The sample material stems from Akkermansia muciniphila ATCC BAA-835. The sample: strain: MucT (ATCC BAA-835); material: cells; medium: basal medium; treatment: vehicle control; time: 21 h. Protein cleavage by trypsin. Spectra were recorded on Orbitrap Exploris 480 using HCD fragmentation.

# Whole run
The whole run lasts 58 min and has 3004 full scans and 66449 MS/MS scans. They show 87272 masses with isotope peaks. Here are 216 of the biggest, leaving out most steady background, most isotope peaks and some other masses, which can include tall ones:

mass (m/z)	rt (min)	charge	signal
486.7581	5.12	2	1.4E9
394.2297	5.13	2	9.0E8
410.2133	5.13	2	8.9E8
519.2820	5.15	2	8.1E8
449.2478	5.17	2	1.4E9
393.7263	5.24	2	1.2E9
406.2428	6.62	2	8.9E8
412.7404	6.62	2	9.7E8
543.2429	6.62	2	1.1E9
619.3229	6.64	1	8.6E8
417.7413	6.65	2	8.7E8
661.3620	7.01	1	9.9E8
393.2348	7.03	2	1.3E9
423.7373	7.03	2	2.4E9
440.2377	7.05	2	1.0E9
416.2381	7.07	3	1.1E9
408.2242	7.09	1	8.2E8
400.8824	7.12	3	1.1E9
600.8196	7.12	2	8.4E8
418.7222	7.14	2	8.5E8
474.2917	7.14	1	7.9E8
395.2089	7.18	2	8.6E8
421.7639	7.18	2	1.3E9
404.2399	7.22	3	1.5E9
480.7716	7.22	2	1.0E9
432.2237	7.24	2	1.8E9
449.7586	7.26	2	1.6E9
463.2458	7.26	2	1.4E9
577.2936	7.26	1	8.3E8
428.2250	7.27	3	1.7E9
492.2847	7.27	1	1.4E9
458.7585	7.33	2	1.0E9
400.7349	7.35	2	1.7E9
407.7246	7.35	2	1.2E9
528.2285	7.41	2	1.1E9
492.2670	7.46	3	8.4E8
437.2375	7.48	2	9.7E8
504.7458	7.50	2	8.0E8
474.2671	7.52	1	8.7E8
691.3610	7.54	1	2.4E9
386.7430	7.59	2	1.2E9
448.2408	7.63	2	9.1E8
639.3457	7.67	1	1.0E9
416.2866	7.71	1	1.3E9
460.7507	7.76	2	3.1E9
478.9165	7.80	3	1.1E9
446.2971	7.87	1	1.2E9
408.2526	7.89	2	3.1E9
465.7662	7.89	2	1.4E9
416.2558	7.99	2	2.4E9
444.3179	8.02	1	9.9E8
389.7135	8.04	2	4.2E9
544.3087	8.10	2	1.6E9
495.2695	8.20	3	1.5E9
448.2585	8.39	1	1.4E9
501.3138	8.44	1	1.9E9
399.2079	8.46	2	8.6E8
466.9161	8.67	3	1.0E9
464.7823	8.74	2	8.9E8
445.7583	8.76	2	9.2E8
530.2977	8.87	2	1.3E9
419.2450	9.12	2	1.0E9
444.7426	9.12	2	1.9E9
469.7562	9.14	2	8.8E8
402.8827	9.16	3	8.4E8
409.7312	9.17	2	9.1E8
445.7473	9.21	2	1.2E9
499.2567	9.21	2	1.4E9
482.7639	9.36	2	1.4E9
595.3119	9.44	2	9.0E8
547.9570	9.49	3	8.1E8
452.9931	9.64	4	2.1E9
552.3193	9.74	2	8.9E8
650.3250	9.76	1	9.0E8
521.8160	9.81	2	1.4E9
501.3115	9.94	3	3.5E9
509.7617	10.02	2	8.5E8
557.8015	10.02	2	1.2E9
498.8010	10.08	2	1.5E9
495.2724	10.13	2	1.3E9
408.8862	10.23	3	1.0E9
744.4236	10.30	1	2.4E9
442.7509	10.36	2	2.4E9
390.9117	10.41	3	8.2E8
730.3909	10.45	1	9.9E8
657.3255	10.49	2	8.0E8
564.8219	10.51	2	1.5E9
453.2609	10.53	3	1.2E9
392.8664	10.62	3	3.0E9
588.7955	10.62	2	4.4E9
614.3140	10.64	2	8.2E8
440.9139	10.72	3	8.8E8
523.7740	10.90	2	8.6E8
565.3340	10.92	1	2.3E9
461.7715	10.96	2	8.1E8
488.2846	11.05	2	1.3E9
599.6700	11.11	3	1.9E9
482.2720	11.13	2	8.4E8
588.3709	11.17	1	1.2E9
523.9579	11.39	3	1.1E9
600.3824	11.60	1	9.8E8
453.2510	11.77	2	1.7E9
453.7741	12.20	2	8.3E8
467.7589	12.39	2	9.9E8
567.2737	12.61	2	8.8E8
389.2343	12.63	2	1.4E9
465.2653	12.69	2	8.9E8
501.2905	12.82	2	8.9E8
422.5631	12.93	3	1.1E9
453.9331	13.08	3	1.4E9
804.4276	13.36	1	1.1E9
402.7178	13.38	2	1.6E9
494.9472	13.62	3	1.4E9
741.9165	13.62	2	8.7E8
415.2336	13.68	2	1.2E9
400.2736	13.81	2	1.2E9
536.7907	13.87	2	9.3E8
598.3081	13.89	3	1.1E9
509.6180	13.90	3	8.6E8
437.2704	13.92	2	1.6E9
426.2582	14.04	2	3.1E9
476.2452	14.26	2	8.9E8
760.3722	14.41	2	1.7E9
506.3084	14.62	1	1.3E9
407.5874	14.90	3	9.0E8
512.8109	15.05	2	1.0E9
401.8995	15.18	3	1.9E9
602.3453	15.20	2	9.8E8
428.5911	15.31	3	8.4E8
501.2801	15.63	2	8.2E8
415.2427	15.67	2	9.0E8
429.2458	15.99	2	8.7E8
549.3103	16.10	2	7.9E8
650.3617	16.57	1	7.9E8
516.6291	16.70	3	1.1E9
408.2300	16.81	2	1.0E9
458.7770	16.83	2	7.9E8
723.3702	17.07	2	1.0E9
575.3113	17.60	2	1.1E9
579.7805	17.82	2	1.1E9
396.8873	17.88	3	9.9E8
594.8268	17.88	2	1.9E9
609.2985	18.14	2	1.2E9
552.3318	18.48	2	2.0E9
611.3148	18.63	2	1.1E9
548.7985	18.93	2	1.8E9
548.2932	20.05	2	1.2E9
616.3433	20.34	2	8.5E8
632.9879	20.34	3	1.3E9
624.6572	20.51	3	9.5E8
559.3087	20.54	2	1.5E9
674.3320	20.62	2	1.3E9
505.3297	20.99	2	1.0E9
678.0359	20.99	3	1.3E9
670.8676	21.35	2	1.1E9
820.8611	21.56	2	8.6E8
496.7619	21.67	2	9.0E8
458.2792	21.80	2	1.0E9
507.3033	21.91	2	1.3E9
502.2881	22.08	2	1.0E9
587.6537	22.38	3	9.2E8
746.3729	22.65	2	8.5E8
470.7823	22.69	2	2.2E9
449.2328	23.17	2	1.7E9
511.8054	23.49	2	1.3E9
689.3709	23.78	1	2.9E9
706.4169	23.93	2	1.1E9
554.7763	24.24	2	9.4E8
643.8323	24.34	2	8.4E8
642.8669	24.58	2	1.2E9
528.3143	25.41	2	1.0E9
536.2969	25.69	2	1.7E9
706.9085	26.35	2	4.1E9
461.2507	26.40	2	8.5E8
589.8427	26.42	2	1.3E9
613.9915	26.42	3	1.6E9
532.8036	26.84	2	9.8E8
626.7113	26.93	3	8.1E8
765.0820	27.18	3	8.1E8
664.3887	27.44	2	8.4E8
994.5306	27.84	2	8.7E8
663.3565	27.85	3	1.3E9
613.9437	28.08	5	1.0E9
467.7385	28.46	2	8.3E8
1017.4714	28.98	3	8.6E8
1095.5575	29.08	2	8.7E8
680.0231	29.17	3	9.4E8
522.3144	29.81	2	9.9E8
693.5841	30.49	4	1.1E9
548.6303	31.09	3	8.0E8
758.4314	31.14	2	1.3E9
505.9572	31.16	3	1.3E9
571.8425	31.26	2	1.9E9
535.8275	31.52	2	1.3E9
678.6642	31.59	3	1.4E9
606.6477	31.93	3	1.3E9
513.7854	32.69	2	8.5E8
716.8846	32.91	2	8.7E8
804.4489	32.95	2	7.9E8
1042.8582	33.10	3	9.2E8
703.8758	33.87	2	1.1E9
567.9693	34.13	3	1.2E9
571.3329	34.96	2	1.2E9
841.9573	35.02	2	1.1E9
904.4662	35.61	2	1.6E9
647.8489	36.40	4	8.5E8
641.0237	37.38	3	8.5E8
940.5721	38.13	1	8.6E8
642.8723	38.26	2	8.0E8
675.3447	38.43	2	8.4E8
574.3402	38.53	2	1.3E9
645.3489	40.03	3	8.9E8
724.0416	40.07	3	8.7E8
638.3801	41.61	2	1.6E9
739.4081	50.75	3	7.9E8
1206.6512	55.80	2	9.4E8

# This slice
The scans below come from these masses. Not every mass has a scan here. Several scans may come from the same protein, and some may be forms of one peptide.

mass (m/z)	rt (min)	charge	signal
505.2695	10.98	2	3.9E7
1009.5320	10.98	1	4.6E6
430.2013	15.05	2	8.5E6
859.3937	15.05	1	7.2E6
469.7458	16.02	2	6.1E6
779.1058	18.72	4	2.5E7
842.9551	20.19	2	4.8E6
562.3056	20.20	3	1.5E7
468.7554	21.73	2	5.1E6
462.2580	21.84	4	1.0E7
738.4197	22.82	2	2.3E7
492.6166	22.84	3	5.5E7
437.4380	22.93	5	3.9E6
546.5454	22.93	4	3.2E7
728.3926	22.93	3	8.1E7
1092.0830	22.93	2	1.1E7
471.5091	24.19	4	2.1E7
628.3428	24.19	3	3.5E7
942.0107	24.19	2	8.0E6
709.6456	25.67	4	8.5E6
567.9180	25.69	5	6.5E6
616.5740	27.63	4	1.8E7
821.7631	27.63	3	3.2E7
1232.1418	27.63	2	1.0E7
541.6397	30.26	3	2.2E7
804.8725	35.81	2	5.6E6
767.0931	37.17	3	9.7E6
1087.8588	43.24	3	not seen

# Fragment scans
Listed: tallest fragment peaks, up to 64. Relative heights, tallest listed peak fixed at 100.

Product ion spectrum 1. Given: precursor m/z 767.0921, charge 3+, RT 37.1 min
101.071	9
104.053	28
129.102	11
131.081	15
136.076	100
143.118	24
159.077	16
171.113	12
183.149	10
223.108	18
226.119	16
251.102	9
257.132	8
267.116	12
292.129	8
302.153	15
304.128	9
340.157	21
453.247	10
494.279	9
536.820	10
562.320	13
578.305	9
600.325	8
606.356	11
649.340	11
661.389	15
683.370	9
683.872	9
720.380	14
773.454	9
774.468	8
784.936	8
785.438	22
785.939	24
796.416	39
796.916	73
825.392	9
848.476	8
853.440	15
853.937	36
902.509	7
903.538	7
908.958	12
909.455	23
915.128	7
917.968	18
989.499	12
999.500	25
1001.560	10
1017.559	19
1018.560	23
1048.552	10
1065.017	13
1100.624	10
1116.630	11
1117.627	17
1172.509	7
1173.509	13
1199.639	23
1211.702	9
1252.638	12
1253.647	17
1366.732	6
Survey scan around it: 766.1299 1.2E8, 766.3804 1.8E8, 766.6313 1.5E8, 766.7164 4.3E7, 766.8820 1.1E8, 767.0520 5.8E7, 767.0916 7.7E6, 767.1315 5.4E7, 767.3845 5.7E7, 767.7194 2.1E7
Peptide candidates:
1) MRFPKVDIIPISALNGDGISR | 0.60
Protein: GTPase Obg (obg, B2UQ30), if the peptide is right
Labelled peaks:
  104.053 imm. M
  494.279 b8(2+)
  600.325 y12(2+)
  848.476 b15(2+)
  989.499 y10
  1100.624 b9
  1199.639 y12
Another precursor seems to contribute: ASYSMEPSHFEQVPQNLVDQIVSEKAK (4+, m/z 766.13): b2 159.077, y5 562.320, y6 661.389, y7 774.468, y9 1017.559, y10 1116.630

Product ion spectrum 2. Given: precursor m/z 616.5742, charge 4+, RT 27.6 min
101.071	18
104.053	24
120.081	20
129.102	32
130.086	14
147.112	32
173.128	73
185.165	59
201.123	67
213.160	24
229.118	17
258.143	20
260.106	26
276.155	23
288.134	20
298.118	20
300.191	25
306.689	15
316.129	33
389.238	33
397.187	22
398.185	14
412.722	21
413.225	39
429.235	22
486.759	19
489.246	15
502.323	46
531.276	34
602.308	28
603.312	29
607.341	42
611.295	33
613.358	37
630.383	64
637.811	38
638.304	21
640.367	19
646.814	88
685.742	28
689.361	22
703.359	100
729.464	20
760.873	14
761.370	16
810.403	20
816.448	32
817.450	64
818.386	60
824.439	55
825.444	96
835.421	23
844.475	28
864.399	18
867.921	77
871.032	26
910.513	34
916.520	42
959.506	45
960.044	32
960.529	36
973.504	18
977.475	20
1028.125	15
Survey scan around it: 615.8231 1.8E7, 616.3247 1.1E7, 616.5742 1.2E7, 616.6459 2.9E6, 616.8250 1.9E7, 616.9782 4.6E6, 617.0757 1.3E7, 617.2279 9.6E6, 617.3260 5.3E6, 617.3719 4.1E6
Peptide candidates:
1) TVVEPNKNHDSAIVDDVQILEK | 0.99
Protein: Uncharacterized protein (Amuc_1144, B2UR85)
Labelled peaks:
  101.071 imm. Q
  129.102 y1-18
  130.086 y1-17
  147.112 y1
  173.128 a2
  185.165 int IV-28
  201.123 b2
  213.160 int IV
  229.118 int VE
  258.143 y2-18
  276.155 y2
  300.191 b3
  306.689 y5-18(2+)
  389.238 y3
  429.235 b4
  502.323 y4
  611.295 b11(2+)
  613.358 y5-17
  630.383 y5
  637.811 b12-18(2+)
  638.304 b12-17(2+)
  646.814 b12(2+)
  703.359 b13(2+)
  810.403 b15(2+)
  844.475 y7
  867.921 b16(2+)
  959.506 y8

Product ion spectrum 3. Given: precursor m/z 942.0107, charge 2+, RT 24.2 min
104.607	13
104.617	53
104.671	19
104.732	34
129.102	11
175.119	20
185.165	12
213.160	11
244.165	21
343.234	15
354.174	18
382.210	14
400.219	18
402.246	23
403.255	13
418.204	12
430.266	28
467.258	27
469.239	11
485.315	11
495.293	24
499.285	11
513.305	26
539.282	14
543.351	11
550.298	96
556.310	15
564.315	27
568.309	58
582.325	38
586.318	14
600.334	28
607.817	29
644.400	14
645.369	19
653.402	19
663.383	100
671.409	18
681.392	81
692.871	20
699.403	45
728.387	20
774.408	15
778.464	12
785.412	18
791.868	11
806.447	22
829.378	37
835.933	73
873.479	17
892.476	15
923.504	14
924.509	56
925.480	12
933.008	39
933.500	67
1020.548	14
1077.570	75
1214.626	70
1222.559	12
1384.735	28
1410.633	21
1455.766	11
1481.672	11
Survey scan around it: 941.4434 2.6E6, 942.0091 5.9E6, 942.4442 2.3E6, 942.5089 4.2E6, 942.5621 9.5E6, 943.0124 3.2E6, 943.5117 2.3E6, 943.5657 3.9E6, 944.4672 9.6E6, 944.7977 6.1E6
Peptide candidates:
1) VITNAGLHGFVEKVNER | 0.99
Protein: Sec translocon accessory complex subunit YajC (Amuc_0275, B2UMR1)
Labelled peaks:
  175.119 y1
  185.165 a2
  213.160 b2
  400.219 int ITNA
  418.204 y3
  499.285 b5
  539.282 y9(2+)
  556.310 b6
  607.817 y10(2+)
  645.369 y5
  692.871 y12(2+)
  728.387 y13(2+)
  774.408 y6
  785.412 y14(2+)
  806.447 b8
  835.933 y15(2+)
  873.479 y7
  892.476 y16(2+)
  933.008 precursor-18(2+)
  933.500 precursor-17(2+)
  1020.548 y8
  1077.570 y9
  1214.626 y10
  1384.735 y12
  1455.766 y13

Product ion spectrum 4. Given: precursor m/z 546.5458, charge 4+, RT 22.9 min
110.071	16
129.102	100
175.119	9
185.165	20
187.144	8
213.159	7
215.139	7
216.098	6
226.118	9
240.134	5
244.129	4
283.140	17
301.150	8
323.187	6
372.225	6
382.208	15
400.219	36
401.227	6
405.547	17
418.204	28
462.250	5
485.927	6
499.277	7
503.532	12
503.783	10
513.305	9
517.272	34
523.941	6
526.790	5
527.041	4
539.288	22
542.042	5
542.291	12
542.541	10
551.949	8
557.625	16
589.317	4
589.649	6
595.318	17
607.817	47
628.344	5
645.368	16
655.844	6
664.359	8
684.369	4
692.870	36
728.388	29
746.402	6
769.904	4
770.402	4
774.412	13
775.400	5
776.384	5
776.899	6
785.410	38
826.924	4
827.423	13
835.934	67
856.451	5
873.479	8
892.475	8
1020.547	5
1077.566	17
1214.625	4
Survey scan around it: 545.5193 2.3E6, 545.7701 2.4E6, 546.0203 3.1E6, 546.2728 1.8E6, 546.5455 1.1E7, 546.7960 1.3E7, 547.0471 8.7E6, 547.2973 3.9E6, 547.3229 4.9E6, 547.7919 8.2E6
Compared with scan 3, the neutral mass is about 300.15 Da heavier. Recurring here: that scan's y9, y9(2+), y10, y10(2+), y12(2+), y14(2+), y15(2+) and y16(2+). Shifted by that mass: scan 3's b2 to 513.305 (b5 here), b6 to 856.451 (b9 here).
Peptide candidates:
1) GDKVITNAGLHGFVEKVNER | 0.99
Protein: Sec translocon accessory complex subunit YajC (Amuc_0275, B2UMR1)
Labelled peaks:
  110.071 imm. H
  175.119 y1
  185.165 int VI-28
  187.144 int IT-28
  213.159 int VI
  215.139 int IT
  216.098 int TN
  244.129 int DK
  283.140 b3-18
  301.150 b3
  323.187 y5(2+)
  372.225 a4
  382.208 b4-18
  400.219 b4
  405.547 y10(3+)
  418.204 y3
  462.250 y12(3+)
  485.927 y13(3+)
  503.532 y18(4+)
  503.783 y18(4+) 13C
  513.305 b5
  517.272 y4
  523.941 y14(3+)
  539.288 y9(2+)
  542.042 precursor-18(4+)
  542.291 precursor-17(4+)
  542.541 precursor-17(4+) 13C
  557.625 y15(3+)
  595.318 y16(3+)
  607.817 y10(2+)
  628.344 y17(3+)
  645.368 y5
  655.844 b13(2+)
  664.359 y11(2+)
  692.870 y12(2+)
  728.388 b7
  769.904 b15(2+)
  770.402 b15(2+) 13C
  774.412 y6
  776.899 y14-17(2+)
  785.410 y14(2+)
  826.924 y15-18(2+)
  827.423 y15-17(2+)
  835.934 y15(2+)
  856.451 b9
  873.479 y7
  892.475 y16(2+)
  1020.547 y8
  1077.566 y9
  1214.625 y10

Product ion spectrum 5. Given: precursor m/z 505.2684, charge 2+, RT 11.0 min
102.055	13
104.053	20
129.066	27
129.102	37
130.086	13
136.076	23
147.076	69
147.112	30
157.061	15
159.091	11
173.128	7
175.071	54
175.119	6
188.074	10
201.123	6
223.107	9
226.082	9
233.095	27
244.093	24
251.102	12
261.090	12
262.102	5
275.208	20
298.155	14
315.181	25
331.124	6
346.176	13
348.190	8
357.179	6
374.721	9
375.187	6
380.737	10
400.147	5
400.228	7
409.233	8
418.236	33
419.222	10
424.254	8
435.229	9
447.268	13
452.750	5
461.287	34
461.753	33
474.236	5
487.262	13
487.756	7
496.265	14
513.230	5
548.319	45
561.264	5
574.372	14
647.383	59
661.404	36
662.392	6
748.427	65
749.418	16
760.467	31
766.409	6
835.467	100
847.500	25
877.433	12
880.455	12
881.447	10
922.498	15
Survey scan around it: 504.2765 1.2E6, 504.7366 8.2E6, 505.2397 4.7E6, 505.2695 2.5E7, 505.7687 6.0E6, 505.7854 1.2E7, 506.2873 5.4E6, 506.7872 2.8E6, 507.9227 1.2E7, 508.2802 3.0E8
Peptide candidates:
1) SSSSSIWKK | 0.99
Protein: Uncharacterized protein (Amuc_1144, B2UR85)
Labelled peaks:
  129.102 y1-18
  130.086 y1-17
  147.076 a2
  147.112 y1
  157.061 b2-18
  159.091 imm. W
  173.128 int SI-28
  175.071 b2
  201.123 int SI
  244.093 b3-18
  262.102 b3
  275.208 y2
  315.181 int WK
  331.124 b4-18
  374.721 y6(2+)
  375.187 int SSSI
  409.233 y7-18(2+)
  418.236 y7(2+)
  452.750 y8-18(2+)
  461.287 y3
  461.753 y8(2+)
  474.236 int SSIW
  496.265 precursor-18(2+)
  574.372 y4
  661.404 y5
  835.467 y7
  922.498 y8

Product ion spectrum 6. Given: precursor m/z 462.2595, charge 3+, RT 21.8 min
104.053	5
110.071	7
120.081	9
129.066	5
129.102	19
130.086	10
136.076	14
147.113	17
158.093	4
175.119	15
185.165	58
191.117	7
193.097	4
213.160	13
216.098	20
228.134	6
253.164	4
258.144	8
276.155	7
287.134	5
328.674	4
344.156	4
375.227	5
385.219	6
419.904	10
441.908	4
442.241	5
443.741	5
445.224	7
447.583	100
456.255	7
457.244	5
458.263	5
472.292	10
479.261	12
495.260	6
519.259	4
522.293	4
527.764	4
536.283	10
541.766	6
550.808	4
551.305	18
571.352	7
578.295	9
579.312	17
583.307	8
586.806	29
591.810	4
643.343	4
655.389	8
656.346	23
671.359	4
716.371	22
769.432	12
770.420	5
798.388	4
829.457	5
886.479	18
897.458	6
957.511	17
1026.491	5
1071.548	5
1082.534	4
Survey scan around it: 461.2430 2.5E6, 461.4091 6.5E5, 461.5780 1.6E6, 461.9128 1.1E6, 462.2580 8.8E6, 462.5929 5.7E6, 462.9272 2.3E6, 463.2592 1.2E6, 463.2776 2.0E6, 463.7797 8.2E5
Relative to scan 3, this peptide measures about 498.25 Da lighter. The peaks in common include scan 3's b2. Moved by the same mass: that scan's y6 to 276.155 (y2 here), y7 to 375.227 (y3 here), y8 to 522.293 (y4 here), y9 to 579.312 (y5 here), y10 to 716.371 (y6 here).
Peptide candidates:
1) VITNAGLHGFVEK | 0.99
Protein: Sec translocon accessory complex subunit YajC (Amuc_0275, B2UMR1)
Labelled peaks:
  110.071 imm. H
  120.081 imm. F
  129.066 int AG
  129.102 y1-18
  130.086 y1-17
  147.113 y1
  185.165 a2
  213.160 b2
  216.098 int TN
  258.144 y2-18
  276.155 y2
  287.134 int TNA
  344.156 int TNAG
  375.227 y3
  443.741 y8(2+)
  456.255 precursor-18(3+)
  479.261 y9(2+)
  522.293 y4
  527.764 y10-17(2+)
  536.283 y10(2+)
  578.295 y11-17(2+)
  579.312 y5
  586.806 y11(2+)
  643.343 y12(2+)
  716.371 y6
  829.457 y7
  886.479 y8
  957.511 y9
  1071.548 y10

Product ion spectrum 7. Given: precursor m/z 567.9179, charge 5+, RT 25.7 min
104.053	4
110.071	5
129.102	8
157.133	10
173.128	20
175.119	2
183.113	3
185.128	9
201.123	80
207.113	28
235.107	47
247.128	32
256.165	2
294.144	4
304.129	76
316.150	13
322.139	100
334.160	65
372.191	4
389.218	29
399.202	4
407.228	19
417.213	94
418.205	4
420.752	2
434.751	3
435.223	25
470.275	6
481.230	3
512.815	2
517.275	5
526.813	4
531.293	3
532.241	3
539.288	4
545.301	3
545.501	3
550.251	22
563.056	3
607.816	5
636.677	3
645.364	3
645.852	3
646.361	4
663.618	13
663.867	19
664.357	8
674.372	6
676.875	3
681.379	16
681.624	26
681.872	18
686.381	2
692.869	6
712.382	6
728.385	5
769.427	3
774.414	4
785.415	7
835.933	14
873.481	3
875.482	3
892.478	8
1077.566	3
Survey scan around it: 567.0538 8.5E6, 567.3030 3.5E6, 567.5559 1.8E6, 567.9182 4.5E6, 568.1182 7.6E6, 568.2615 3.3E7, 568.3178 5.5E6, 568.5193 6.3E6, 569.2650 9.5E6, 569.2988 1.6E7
Against scan 4, the neutral mass is about 652.40 Da heavier. Shared peaks include that scan's y9, y9(2+), y10(2+), y11(2+), y12(2+), y14(2+), y15(2+) and y16(2+).
Peptide candidates:
1) IAALQRGDKVITNAGLHGFVEKVNER | 0.90
Protein: Sec translocon accessory complex subunit YajC (Amuc_0275, B2UMR1)
Labelled peaks:
  110.071 imm. H
  157.133 a2
  175.119 y1
  185.128 b2
  256.165 b3
  418.205 y3
  517.275 y4
  526.813 b10(2+)
  539.288 y9(2+)
  545.301 y25(5+)
  545.501 y25(5+) 13C
  607.816 y10(2+)
  645.364 y5
  664.357 y11(2+)
  692.869 y12(2+)
  728.385 y13(2+)
  774.414 y6
  785.415 y14(2+)
  835.933 y15(2+)
  873.481 y7
  892.478 y16(2+)
  1077.566 y9

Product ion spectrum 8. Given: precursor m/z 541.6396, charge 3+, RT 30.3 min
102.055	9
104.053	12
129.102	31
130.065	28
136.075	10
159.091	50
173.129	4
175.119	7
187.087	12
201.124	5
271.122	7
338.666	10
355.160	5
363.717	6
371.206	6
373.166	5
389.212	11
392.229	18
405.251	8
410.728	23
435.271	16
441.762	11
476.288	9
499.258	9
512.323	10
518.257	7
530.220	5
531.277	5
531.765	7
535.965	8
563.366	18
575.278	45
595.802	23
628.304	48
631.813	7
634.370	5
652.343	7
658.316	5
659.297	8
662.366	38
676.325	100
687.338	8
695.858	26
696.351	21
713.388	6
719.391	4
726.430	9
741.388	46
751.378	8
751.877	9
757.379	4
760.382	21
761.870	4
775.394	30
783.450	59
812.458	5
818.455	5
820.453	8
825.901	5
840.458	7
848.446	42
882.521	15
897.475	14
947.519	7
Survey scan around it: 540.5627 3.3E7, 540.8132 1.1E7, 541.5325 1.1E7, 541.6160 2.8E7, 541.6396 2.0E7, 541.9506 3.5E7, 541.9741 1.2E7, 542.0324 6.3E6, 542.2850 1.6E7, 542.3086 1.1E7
Peptide candidates:
1) NRLDELVGYKFIR | 0.99
Protein: GTPase Obg (obg, B2UQ30)
Labelled peaks:
  102.055 imm. E
  136.075 imm. Y
  175.119 y1
  363.717 y5(2+)
  392.229 y6(2+)
  435.271 y3
  441.762 y7(2+)
  499.258 b4
  535.965 precursor-17(3+)
  563.366 y4
  628.304 b5
  713.388 a6
  726.430 y5
  741.388 b6
  783.450 y6
  812.458 a7
  840.458 b7
  882.521 y7
  897.475 b8
Another precursor seems to contribute: KYIAWWVTGENQK (3+, m/z 541.62): y3 389.212, b3 405.251, b4 476.288, y4 518.257, y5 575.278, b5 662.366, y6 676.325, y7 775.394, b6 848.446, b7 947.519

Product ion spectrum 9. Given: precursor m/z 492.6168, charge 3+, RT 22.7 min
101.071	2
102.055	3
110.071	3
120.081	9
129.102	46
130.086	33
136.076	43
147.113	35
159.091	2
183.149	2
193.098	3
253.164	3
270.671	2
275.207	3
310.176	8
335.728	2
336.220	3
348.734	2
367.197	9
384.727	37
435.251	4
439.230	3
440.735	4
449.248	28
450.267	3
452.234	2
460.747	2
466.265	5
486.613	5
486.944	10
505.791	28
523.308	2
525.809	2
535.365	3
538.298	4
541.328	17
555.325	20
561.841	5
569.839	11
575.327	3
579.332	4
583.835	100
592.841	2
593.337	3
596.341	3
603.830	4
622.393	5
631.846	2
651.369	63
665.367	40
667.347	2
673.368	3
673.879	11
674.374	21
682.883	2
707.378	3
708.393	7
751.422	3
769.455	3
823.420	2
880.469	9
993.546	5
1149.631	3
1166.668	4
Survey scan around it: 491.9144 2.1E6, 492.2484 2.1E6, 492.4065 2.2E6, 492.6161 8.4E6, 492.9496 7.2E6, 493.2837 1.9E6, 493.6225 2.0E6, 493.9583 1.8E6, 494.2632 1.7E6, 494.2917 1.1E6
Peptide candidates:
1) LRNRLDELVGYK | 0.99
Protein: GTPase Obg (obg, B2UQ30)
Labelled peaks:
  102.055 imm. E
  129.102 y1-18
  130.086 y1-17
  136.076 imm. Y
  147.113 y1
  253.164 b2-17
  270.671 b4(2+)
  310.176 y2
  367.197 y3
  384.727 b6(2+)
  440.735 b7-17(2+)
  449.248 b7(2+)
  466.265 y4
  486.613 precursor-18(3+)
  486.944 precursor-17(3+)
  505.791 b8(2+)
  523.308 b4-17
  538.298 y9-17(2+)
  555.325 b9(2+)
  575.327 b10-17(2+)
  583.835 b10(2+)
  603.830 y10(2+)
  665.367 b11(2+)
  673.368 y11-17(2+)
  708.393 y6
  751.422 b6-17
  823.420 y7
  880.469 b7-17
  993.546 b8-17
  1149.631 b10-17
  1166.668 b10

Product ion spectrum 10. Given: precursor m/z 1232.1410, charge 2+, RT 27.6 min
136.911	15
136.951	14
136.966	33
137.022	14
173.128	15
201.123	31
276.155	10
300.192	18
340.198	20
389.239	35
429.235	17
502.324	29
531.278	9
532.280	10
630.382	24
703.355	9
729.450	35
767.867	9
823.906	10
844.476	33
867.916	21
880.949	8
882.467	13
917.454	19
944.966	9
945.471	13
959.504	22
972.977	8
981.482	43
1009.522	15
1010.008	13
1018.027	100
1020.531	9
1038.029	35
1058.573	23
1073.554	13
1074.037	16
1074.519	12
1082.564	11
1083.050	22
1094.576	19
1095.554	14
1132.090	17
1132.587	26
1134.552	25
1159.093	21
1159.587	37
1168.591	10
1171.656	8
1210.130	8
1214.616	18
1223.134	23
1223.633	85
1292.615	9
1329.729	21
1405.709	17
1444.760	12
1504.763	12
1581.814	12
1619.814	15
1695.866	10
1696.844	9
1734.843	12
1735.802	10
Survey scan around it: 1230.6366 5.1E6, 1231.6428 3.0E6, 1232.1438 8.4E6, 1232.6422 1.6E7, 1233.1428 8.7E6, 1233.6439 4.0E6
Same neutral mass as scan 2, at another charge and at about the same time. Recurring here: scan 2's b13(2+), b16(2+), y2, y3, y4, y5, y7 and y8.
Peptide candidates:
1) TVVEPNKNHDSAIVDDVQILEK | 0.99
Protein: Uncharacterized protein (Amuc_1144, B2UR85)
Labelled peaks:
  173.128 a2
  201.123 b2
  276.155 y2
  300.192 b3
  340.198 int PNK
  389.239 y3
  429.235 b4
  502.324 y4
  630.382 y5
  703.355 b13(2+)
  729.450 y6
  844.476 y7
  867.916 b16(2+)
  882.467 b8
  917.454 b17(2+)
  959.504 y8
  972.977 b18-17(2+)
  981.482 b18(2+)
  1009.522 y18-17(2+)
  1018.027 y18(2+)
  1038.029 b19(2+)
  1058.573 y9
  1073.554 y19-18(2+)
  1074.037 y19-17(2+)
  1094.576 b20(2+)
  1132.090 y20(2+)
  1132.587 y20(2+) 13C
  1134.552 b10
  1159.093 b21(2+)
  1159.587 b21(2+) 13C
  1171.656 y10
  1223.134 precursor-18(2+)
  1223.633 precursor-17(2+)
  1292.615 b12
  1329.729 y12
  1405.709 b13
  1444.760 y13
  1504.763 b14
  1581.814 y14
  1619.814 b15
  1695.866 y15
  1734.843 b16

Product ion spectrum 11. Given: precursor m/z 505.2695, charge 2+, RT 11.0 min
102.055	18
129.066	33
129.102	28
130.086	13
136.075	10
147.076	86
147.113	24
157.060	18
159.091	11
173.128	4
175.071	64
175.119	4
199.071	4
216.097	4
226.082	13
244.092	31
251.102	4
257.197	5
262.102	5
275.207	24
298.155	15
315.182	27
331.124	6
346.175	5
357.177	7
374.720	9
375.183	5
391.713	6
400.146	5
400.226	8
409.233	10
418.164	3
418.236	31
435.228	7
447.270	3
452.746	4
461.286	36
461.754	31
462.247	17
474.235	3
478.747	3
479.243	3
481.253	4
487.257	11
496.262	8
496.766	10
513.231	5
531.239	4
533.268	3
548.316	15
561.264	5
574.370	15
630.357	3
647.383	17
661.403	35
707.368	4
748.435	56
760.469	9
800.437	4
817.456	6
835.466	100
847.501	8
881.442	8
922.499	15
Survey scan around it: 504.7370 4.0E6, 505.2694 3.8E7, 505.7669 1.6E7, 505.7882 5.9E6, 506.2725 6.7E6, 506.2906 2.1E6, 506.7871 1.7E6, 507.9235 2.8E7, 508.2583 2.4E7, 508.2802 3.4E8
Same precursor as scan 5 and at about the same time. The peaks in common include that scan's y3, y4, y5, y6(2+), y7, y7(2+), y8 and y8(2+).
Peptide candidates:
1) SSSSSIWKK | 0.99
Protein: Uncharacterized protein (Amuc_1144, B2UR85)
Labelled peaks:
  129.102 y1-18
  130.086 y1-17
  147.076 a2
  147.113 y1
  157.060 b2-18
  159.091 imm. W
  175.071 b2
  244.092 b3-18
  257.197 y2-18
  262.102 b3
  275.207 y2
  315.182 int WK
  331.124 b4-18
  374.720 y6(2+)
  409.233 y7-18(2+)
  418.236 y7(2+)
  452.746 y8-18(2+)
  461.286 y3
  461.754 y8(2+)
  474.235 int SSIW
  496.262 precursor-18(2+)
  531.239 b6-18
  574.370 y4
  661.403 y5
  748.435 y6
  817.456 y7-18
  835.466 y7
  922.499 y8

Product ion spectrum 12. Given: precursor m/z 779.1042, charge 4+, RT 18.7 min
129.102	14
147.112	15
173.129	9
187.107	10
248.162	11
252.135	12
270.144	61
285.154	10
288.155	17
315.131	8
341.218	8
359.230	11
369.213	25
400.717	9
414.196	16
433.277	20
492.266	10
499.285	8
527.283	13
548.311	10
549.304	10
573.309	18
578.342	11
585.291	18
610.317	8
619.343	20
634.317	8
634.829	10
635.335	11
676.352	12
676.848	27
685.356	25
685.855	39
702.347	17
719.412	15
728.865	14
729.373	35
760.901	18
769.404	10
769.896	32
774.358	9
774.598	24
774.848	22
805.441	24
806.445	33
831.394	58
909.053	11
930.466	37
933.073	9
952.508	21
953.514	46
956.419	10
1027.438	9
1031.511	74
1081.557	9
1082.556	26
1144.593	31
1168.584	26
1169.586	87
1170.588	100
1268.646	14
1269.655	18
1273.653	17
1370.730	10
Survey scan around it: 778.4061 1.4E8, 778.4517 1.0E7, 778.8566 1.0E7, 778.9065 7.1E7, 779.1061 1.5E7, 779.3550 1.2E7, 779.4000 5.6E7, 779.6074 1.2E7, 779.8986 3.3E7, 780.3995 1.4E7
Peptide candidates: unidentified
Several fragments fit a peptide of similar m/z: VSTVSEFSVADGKTK (2+, m/z 777.90): y1 147.112, b2 187.107, y2 248.162, b3 288.155, y4 433.277, y6 619.343, y8 805.441, y9 952.508, y10 1081.557, y11 1168.584

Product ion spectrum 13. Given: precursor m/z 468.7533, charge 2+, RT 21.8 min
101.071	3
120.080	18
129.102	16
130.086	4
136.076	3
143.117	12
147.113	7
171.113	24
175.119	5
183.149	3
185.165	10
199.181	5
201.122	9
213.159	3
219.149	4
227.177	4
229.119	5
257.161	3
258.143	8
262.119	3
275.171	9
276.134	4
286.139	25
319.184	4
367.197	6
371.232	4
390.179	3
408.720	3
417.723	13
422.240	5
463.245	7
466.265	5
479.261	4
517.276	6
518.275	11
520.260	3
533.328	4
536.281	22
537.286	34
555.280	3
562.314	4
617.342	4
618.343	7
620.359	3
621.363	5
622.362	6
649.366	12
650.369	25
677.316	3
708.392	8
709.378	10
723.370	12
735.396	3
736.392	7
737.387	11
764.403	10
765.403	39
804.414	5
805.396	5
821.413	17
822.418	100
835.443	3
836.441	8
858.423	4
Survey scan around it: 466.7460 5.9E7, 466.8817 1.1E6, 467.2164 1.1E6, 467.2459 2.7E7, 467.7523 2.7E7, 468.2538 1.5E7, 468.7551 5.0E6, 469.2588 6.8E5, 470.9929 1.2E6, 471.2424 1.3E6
Compared with scan 9, the neutral mass is about 539.34 Da lighter. Recurring here: that scan's y1, y3, y4 and y6.
Peptide candidates:
1) LDELVGYK | 0.90
Protein: GTPase Obg (obg, B2UQ30)
Labelled peaks:
  129.102 y1-18
  130.086 y1-17
  136.076 imm. Y
  147.113 y1
  201.122 a2
  229.119 b2
  367.197 y3
  466.265 y4
  708.392 y6

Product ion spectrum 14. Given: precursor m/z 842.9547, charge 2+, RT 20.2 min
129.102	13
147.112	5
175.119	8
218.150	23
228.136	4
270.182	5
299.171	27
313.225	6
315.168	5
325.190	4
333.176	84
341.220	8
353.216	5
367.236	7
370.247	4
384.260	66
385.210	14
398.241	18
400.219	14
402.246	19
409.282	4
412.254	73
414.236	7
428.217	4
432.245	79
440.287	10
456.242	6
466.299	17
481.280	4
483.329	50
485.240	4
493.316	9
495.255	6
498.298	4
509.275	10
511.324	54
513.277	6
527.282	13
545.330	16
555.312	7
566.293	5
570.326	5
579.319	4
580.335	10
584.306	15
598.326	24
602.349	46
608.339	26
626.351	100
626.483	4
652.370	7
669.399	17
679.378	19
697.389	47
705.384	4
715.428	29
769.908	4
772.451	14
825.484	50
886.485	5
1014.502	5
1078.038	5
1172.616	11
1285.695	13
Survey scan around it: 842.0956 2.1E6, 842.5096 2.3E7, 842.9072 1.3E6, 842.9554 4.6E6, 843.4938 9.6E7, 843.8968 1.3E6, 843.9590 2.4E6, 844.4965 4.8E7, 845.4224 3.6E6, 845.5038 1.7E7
Compared with scan 6, this peptide measures about 300.14 Da heavier. Shared peaks include scan 6's y1, y5 and y8.
Peptide candidates:
1) GDKVITNAGLHGFVEK | 0.85
Protein: Sec translocon accessory complex subunit YajC (Amuc_0275, B2UMR1)
Labelled peaks:
  129.102 y1-18
  147.112 y1
  400.219 b4
  527.282 y10-18(2+)
  579.319 y5
  705.384 b14(2+)
  769.908 b15(2+)
  886.485 y8
  1172.616 y11
  1285.695 y12

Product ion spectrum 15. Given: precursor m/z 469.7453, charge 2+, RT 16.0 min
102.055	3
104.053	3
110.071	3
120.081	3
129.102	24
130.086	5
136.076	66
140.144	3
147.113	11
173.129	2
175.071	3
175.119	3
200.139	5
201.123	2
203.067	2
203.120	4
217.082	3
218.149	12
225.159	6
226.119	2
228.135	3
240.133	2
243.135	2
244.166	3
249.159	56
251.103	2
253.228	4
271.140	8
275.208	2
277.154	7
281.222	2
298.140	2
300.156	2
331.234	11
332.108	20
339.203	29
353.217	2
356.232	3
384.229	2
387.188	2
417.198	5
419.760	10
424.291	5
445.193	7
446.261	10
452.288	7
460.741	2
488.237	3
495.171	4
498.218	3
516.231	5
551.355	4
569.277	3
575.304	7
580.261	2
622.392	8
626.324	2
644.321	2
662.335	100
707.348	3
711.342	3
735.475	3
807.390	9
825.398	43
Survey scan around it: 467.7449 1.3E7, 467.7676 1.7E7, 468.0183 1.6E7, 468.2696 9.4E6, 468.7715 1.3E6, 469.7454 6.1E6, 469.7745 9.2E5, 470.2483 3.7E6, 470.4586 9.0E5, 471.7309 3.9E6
Peptide candidates:
1) LYSEDLAK | 0.99
Protein: GTPase Obg (obg, B2UQ30)
Labelled peaks:
  102.055 imm. E
  129.102 y1-18
  130.086 y1-17
  136.076 imm. Y
  147.113 y1
  200.139 y2-18
  201.123 y2-17
  217.082 int SE
  218.149 y2
  249.159 a2
  251.103 int YS
  277.154 b2
  300.156 int DLA
  331.234 y3
  332.108 int SED
  445.193 int SEDL
  446.261 y4
  460.741 precursor-18(2+)
  495.171 int YSED
  575.304 y5
  644.321 y6-18
  662.335 y6
  807.390 y7-18
  825.398 y7

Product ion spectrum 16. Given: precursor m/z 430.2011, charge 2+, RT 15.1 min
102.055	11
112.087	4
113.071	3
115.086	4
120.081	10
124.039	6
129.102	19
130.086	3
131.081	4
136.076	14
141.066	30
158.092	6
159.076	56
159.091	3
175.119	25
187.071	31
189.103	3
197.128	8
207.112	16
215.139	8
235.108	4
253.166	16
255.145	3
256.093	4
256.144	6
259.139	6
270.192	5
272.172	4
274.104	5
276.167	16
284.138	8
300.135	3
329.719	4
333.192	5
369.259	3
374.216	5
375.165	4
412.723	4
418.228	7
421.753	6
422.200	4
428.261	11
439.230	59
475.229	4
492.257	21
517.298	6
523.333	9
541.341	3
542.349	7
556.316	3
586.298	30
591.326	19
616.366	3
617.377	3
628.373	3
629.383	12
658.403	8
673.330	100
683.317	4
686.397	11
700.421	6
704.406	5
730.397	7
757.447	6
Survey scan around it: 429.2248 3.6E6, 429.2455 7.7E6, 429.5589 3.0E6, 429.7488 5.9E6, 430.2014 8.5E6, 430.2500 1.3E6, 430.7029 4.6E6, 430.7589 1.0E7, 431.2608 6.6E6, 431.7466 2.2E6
Peptide candidates:
1) GESFYTR | 0.99
Protein: Holliday junction branch migration complex subunit RuvB (ruvB, B2UPI9)
Labelled peaks:
  102.055 imm. E
  112.087 imm. R-17
  120.081 imm. F
  136.076 imm. Y
  158.092 y1-17
  159.076 a2
  175.119 y1
  187.071 b2
  207.112 int SF-28
  235.108 int SF
  256.093 b3-18
  259.139 y2-17
  274.104 b3
  276.167 y2
  422.200 y3-17
  439.230 y3
  586.298 y4
  673.330 y5
Another precursor seems to contribute: IRVPGYR (2+, m/z 430.76): b2 270.192, b3 369.259, y4 492.257, b5 523.333, y5 591.326, b6 686.397

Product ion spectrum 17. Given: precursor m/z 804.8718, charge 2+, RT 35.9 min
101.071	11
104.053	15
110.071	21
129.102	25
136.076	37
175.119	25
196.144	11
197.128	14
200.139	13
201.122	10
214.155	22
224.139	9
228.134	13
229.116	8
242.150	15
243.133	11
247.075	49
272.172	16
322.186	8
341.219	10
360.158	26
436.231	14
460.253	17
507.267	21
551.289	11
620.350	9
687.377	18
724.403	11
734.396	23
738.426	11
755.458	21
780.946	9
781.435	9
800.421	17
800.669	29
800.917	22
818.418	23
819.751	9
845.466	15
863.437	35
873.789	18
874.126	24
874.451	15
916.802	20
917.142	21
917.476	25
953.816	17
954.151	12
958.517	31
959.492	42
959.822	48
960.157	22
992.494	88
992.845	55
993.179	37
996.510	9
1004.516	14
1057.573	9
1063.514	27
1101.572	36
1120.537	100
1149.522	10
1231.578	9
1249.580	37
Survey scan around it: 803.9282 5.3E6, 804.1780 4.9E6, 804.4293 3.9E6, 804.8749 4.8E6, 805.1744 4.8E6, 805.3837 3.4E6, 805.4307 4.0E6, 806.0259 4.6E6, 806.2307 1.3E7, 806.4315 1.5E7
Peptide candidates:
1) MDLEGAEENLANFR | 0.99
Protein: GTPase Obg (obg, B2UQ30)
Labelled peaks:
  104.053 imm. M
  175.119 y1
  247.075 b2
  322.186 y2
  360.158 b3
  436.231 y3
  507.267 y4
  620.350 y5
  734.396 y6
  863.437 y7
  1063.514 y9
  1120.537 y10
  1231.578 y11-18
  1249.580 y11

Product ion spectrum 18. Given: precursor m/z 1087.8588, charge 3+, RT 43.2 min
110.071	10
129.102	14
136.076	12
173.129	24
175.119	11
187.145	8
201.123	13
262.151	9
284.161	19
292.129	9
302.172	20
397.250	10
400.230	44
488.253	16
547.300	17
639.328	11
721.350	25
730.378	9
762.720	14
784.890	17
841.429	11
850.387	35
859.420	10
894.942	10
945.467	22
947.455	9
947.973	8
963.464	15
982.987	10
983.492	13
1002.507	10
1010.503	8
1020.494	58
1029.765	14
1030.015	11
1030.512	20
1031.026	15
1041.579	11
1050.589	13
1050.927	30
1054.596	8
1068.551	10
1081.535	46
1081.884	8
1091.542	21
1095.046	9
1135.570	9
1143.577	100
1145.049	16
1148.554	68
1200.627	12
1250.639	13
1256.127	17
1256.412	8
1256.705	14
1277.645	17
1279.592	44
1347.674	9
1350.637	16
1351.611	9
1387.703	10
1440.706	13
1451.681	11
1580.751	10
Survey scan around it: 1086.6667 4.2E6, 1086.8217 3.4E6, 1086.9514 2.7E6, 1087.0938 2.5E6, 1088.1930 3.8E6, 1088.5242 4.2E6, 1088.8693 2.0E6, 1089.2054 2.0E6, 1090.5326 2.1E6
Peptide candidates: none found

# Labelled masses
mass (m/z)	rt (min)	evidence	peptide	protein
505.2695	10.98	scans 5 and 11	SSSSSIWKK	Uncharacterized protein (B2UR85)
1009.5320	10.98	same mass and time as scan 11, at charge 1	SSSSSIWKK	Uncharacterized protein (B2UR85)
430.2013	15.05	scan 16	GESFYTR	ruvB
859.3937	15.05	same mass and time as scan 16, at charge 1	GESFYTR	ruvB
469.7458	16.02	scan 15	LYSEDLAK	obg
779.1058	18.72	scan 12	unassigned	-
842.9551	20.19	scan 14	GDKVITNAGLHGFVEK	Sec translocon accessory complex subunit YajC (B2UMR1)
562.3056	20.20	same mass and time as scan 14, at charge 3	GDKVITNAGLHGFVEK	Sec translocon accessory complex subunit YajC (B2UMR1)
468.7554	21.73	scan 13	LDELVGYK	obg
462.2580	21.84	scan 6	VITNAGLHGFVEK	Sec translocon accessory complex subunit YajC (B2UMR1)
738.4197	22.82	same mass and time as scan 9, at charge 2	LRNRLDELVGYK	obg
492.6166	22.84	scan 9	LRNRLDELVGYK	obg
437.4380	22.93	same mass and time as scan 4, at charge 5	GDKVITNAGLHGFVEKVNER	Sec translocon accessory complex subunit YajC (B2UMR1)
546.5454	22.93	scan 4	GDKVITNAGLHGFVEKVNER	Sec translocon accessory complex subunit YajC (B2UMR1)
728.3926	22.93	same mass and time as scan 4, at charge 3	GDKVITNAGLHGFVEKVNER	Sec translocon accessory complex subunit YajC (B2UMR1)
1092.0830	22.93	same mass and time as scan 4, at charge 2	GDKVITNAGLHGFVEKVNER	Sec translocon accessory complex subunit YajC (B2UMR1)
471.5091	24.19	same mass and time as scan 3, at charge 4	VITNAGLHGFVEKVNER	Sec translocon accessory complex subunit YajC (B2UMR1)
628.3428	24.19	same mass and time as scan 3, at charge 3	VITNAGLHGFVEKVNER	Sec translocon accessory complex subunit YajC (B2UMR1)
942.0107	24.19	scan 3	VITNAGLHGFVEKVNER	Sec translocon accessory complex subunit YajC (B2UMR1)
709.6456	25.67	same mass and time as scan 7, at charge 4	IAALQRGDKVITNAGLHGFVEKVNER	Sec translocon accessory complex subunit YajC (B2UMR1)
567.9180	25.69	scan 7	IAALQRGDKVITNAGLHGFVEKVNER	Sec translocon accessory complex subunit YajC (B2UMR1)
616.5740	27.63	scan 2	TVVEPNKNHDSAIVDDVQILEK	Uncharacterized protein (B2UR85)
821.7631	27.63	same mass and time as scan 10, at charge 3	TVVEPNKNHDSAIVDDVQILEK	Uncharacterized protein (B2UR85)
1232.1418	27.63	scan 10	TVVEPNKNHDSAIVDDVQILEK	Uncharacterized protein (B2UR85)
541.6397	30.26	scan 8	NRLDELVGYKFIR	obg
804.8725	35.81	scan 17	MDLEGAEENLANFR	obg
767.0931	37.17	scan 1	MRFPKVDIIPISALNGDGISR (uncertain)	obg, if the peptide is right
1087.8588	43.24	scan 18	unassigned	-

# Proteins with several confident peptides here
- Scans 2, 5, 10 and 11: 2 peptides of Uncharacterized protein (Amuc_1144, B2UR85). These scans cover residues 23-53 of its 192 residues.
- Scans 3, 4, 6, 7 and 14: 5 peptides of Sec translocon accessory complex subunit YajC (Amuc_0275, B2UMR1). These scans cover residues 61-86 of its 110 residues.
- Scans 8, 9, 13, 15 and 17: 5 peptides of GTPase Obg (obg, B2UQ30). These scans cover residues 284-291, 301-314 and 336-350 of its 350 residues. Scan 1 may belong here too.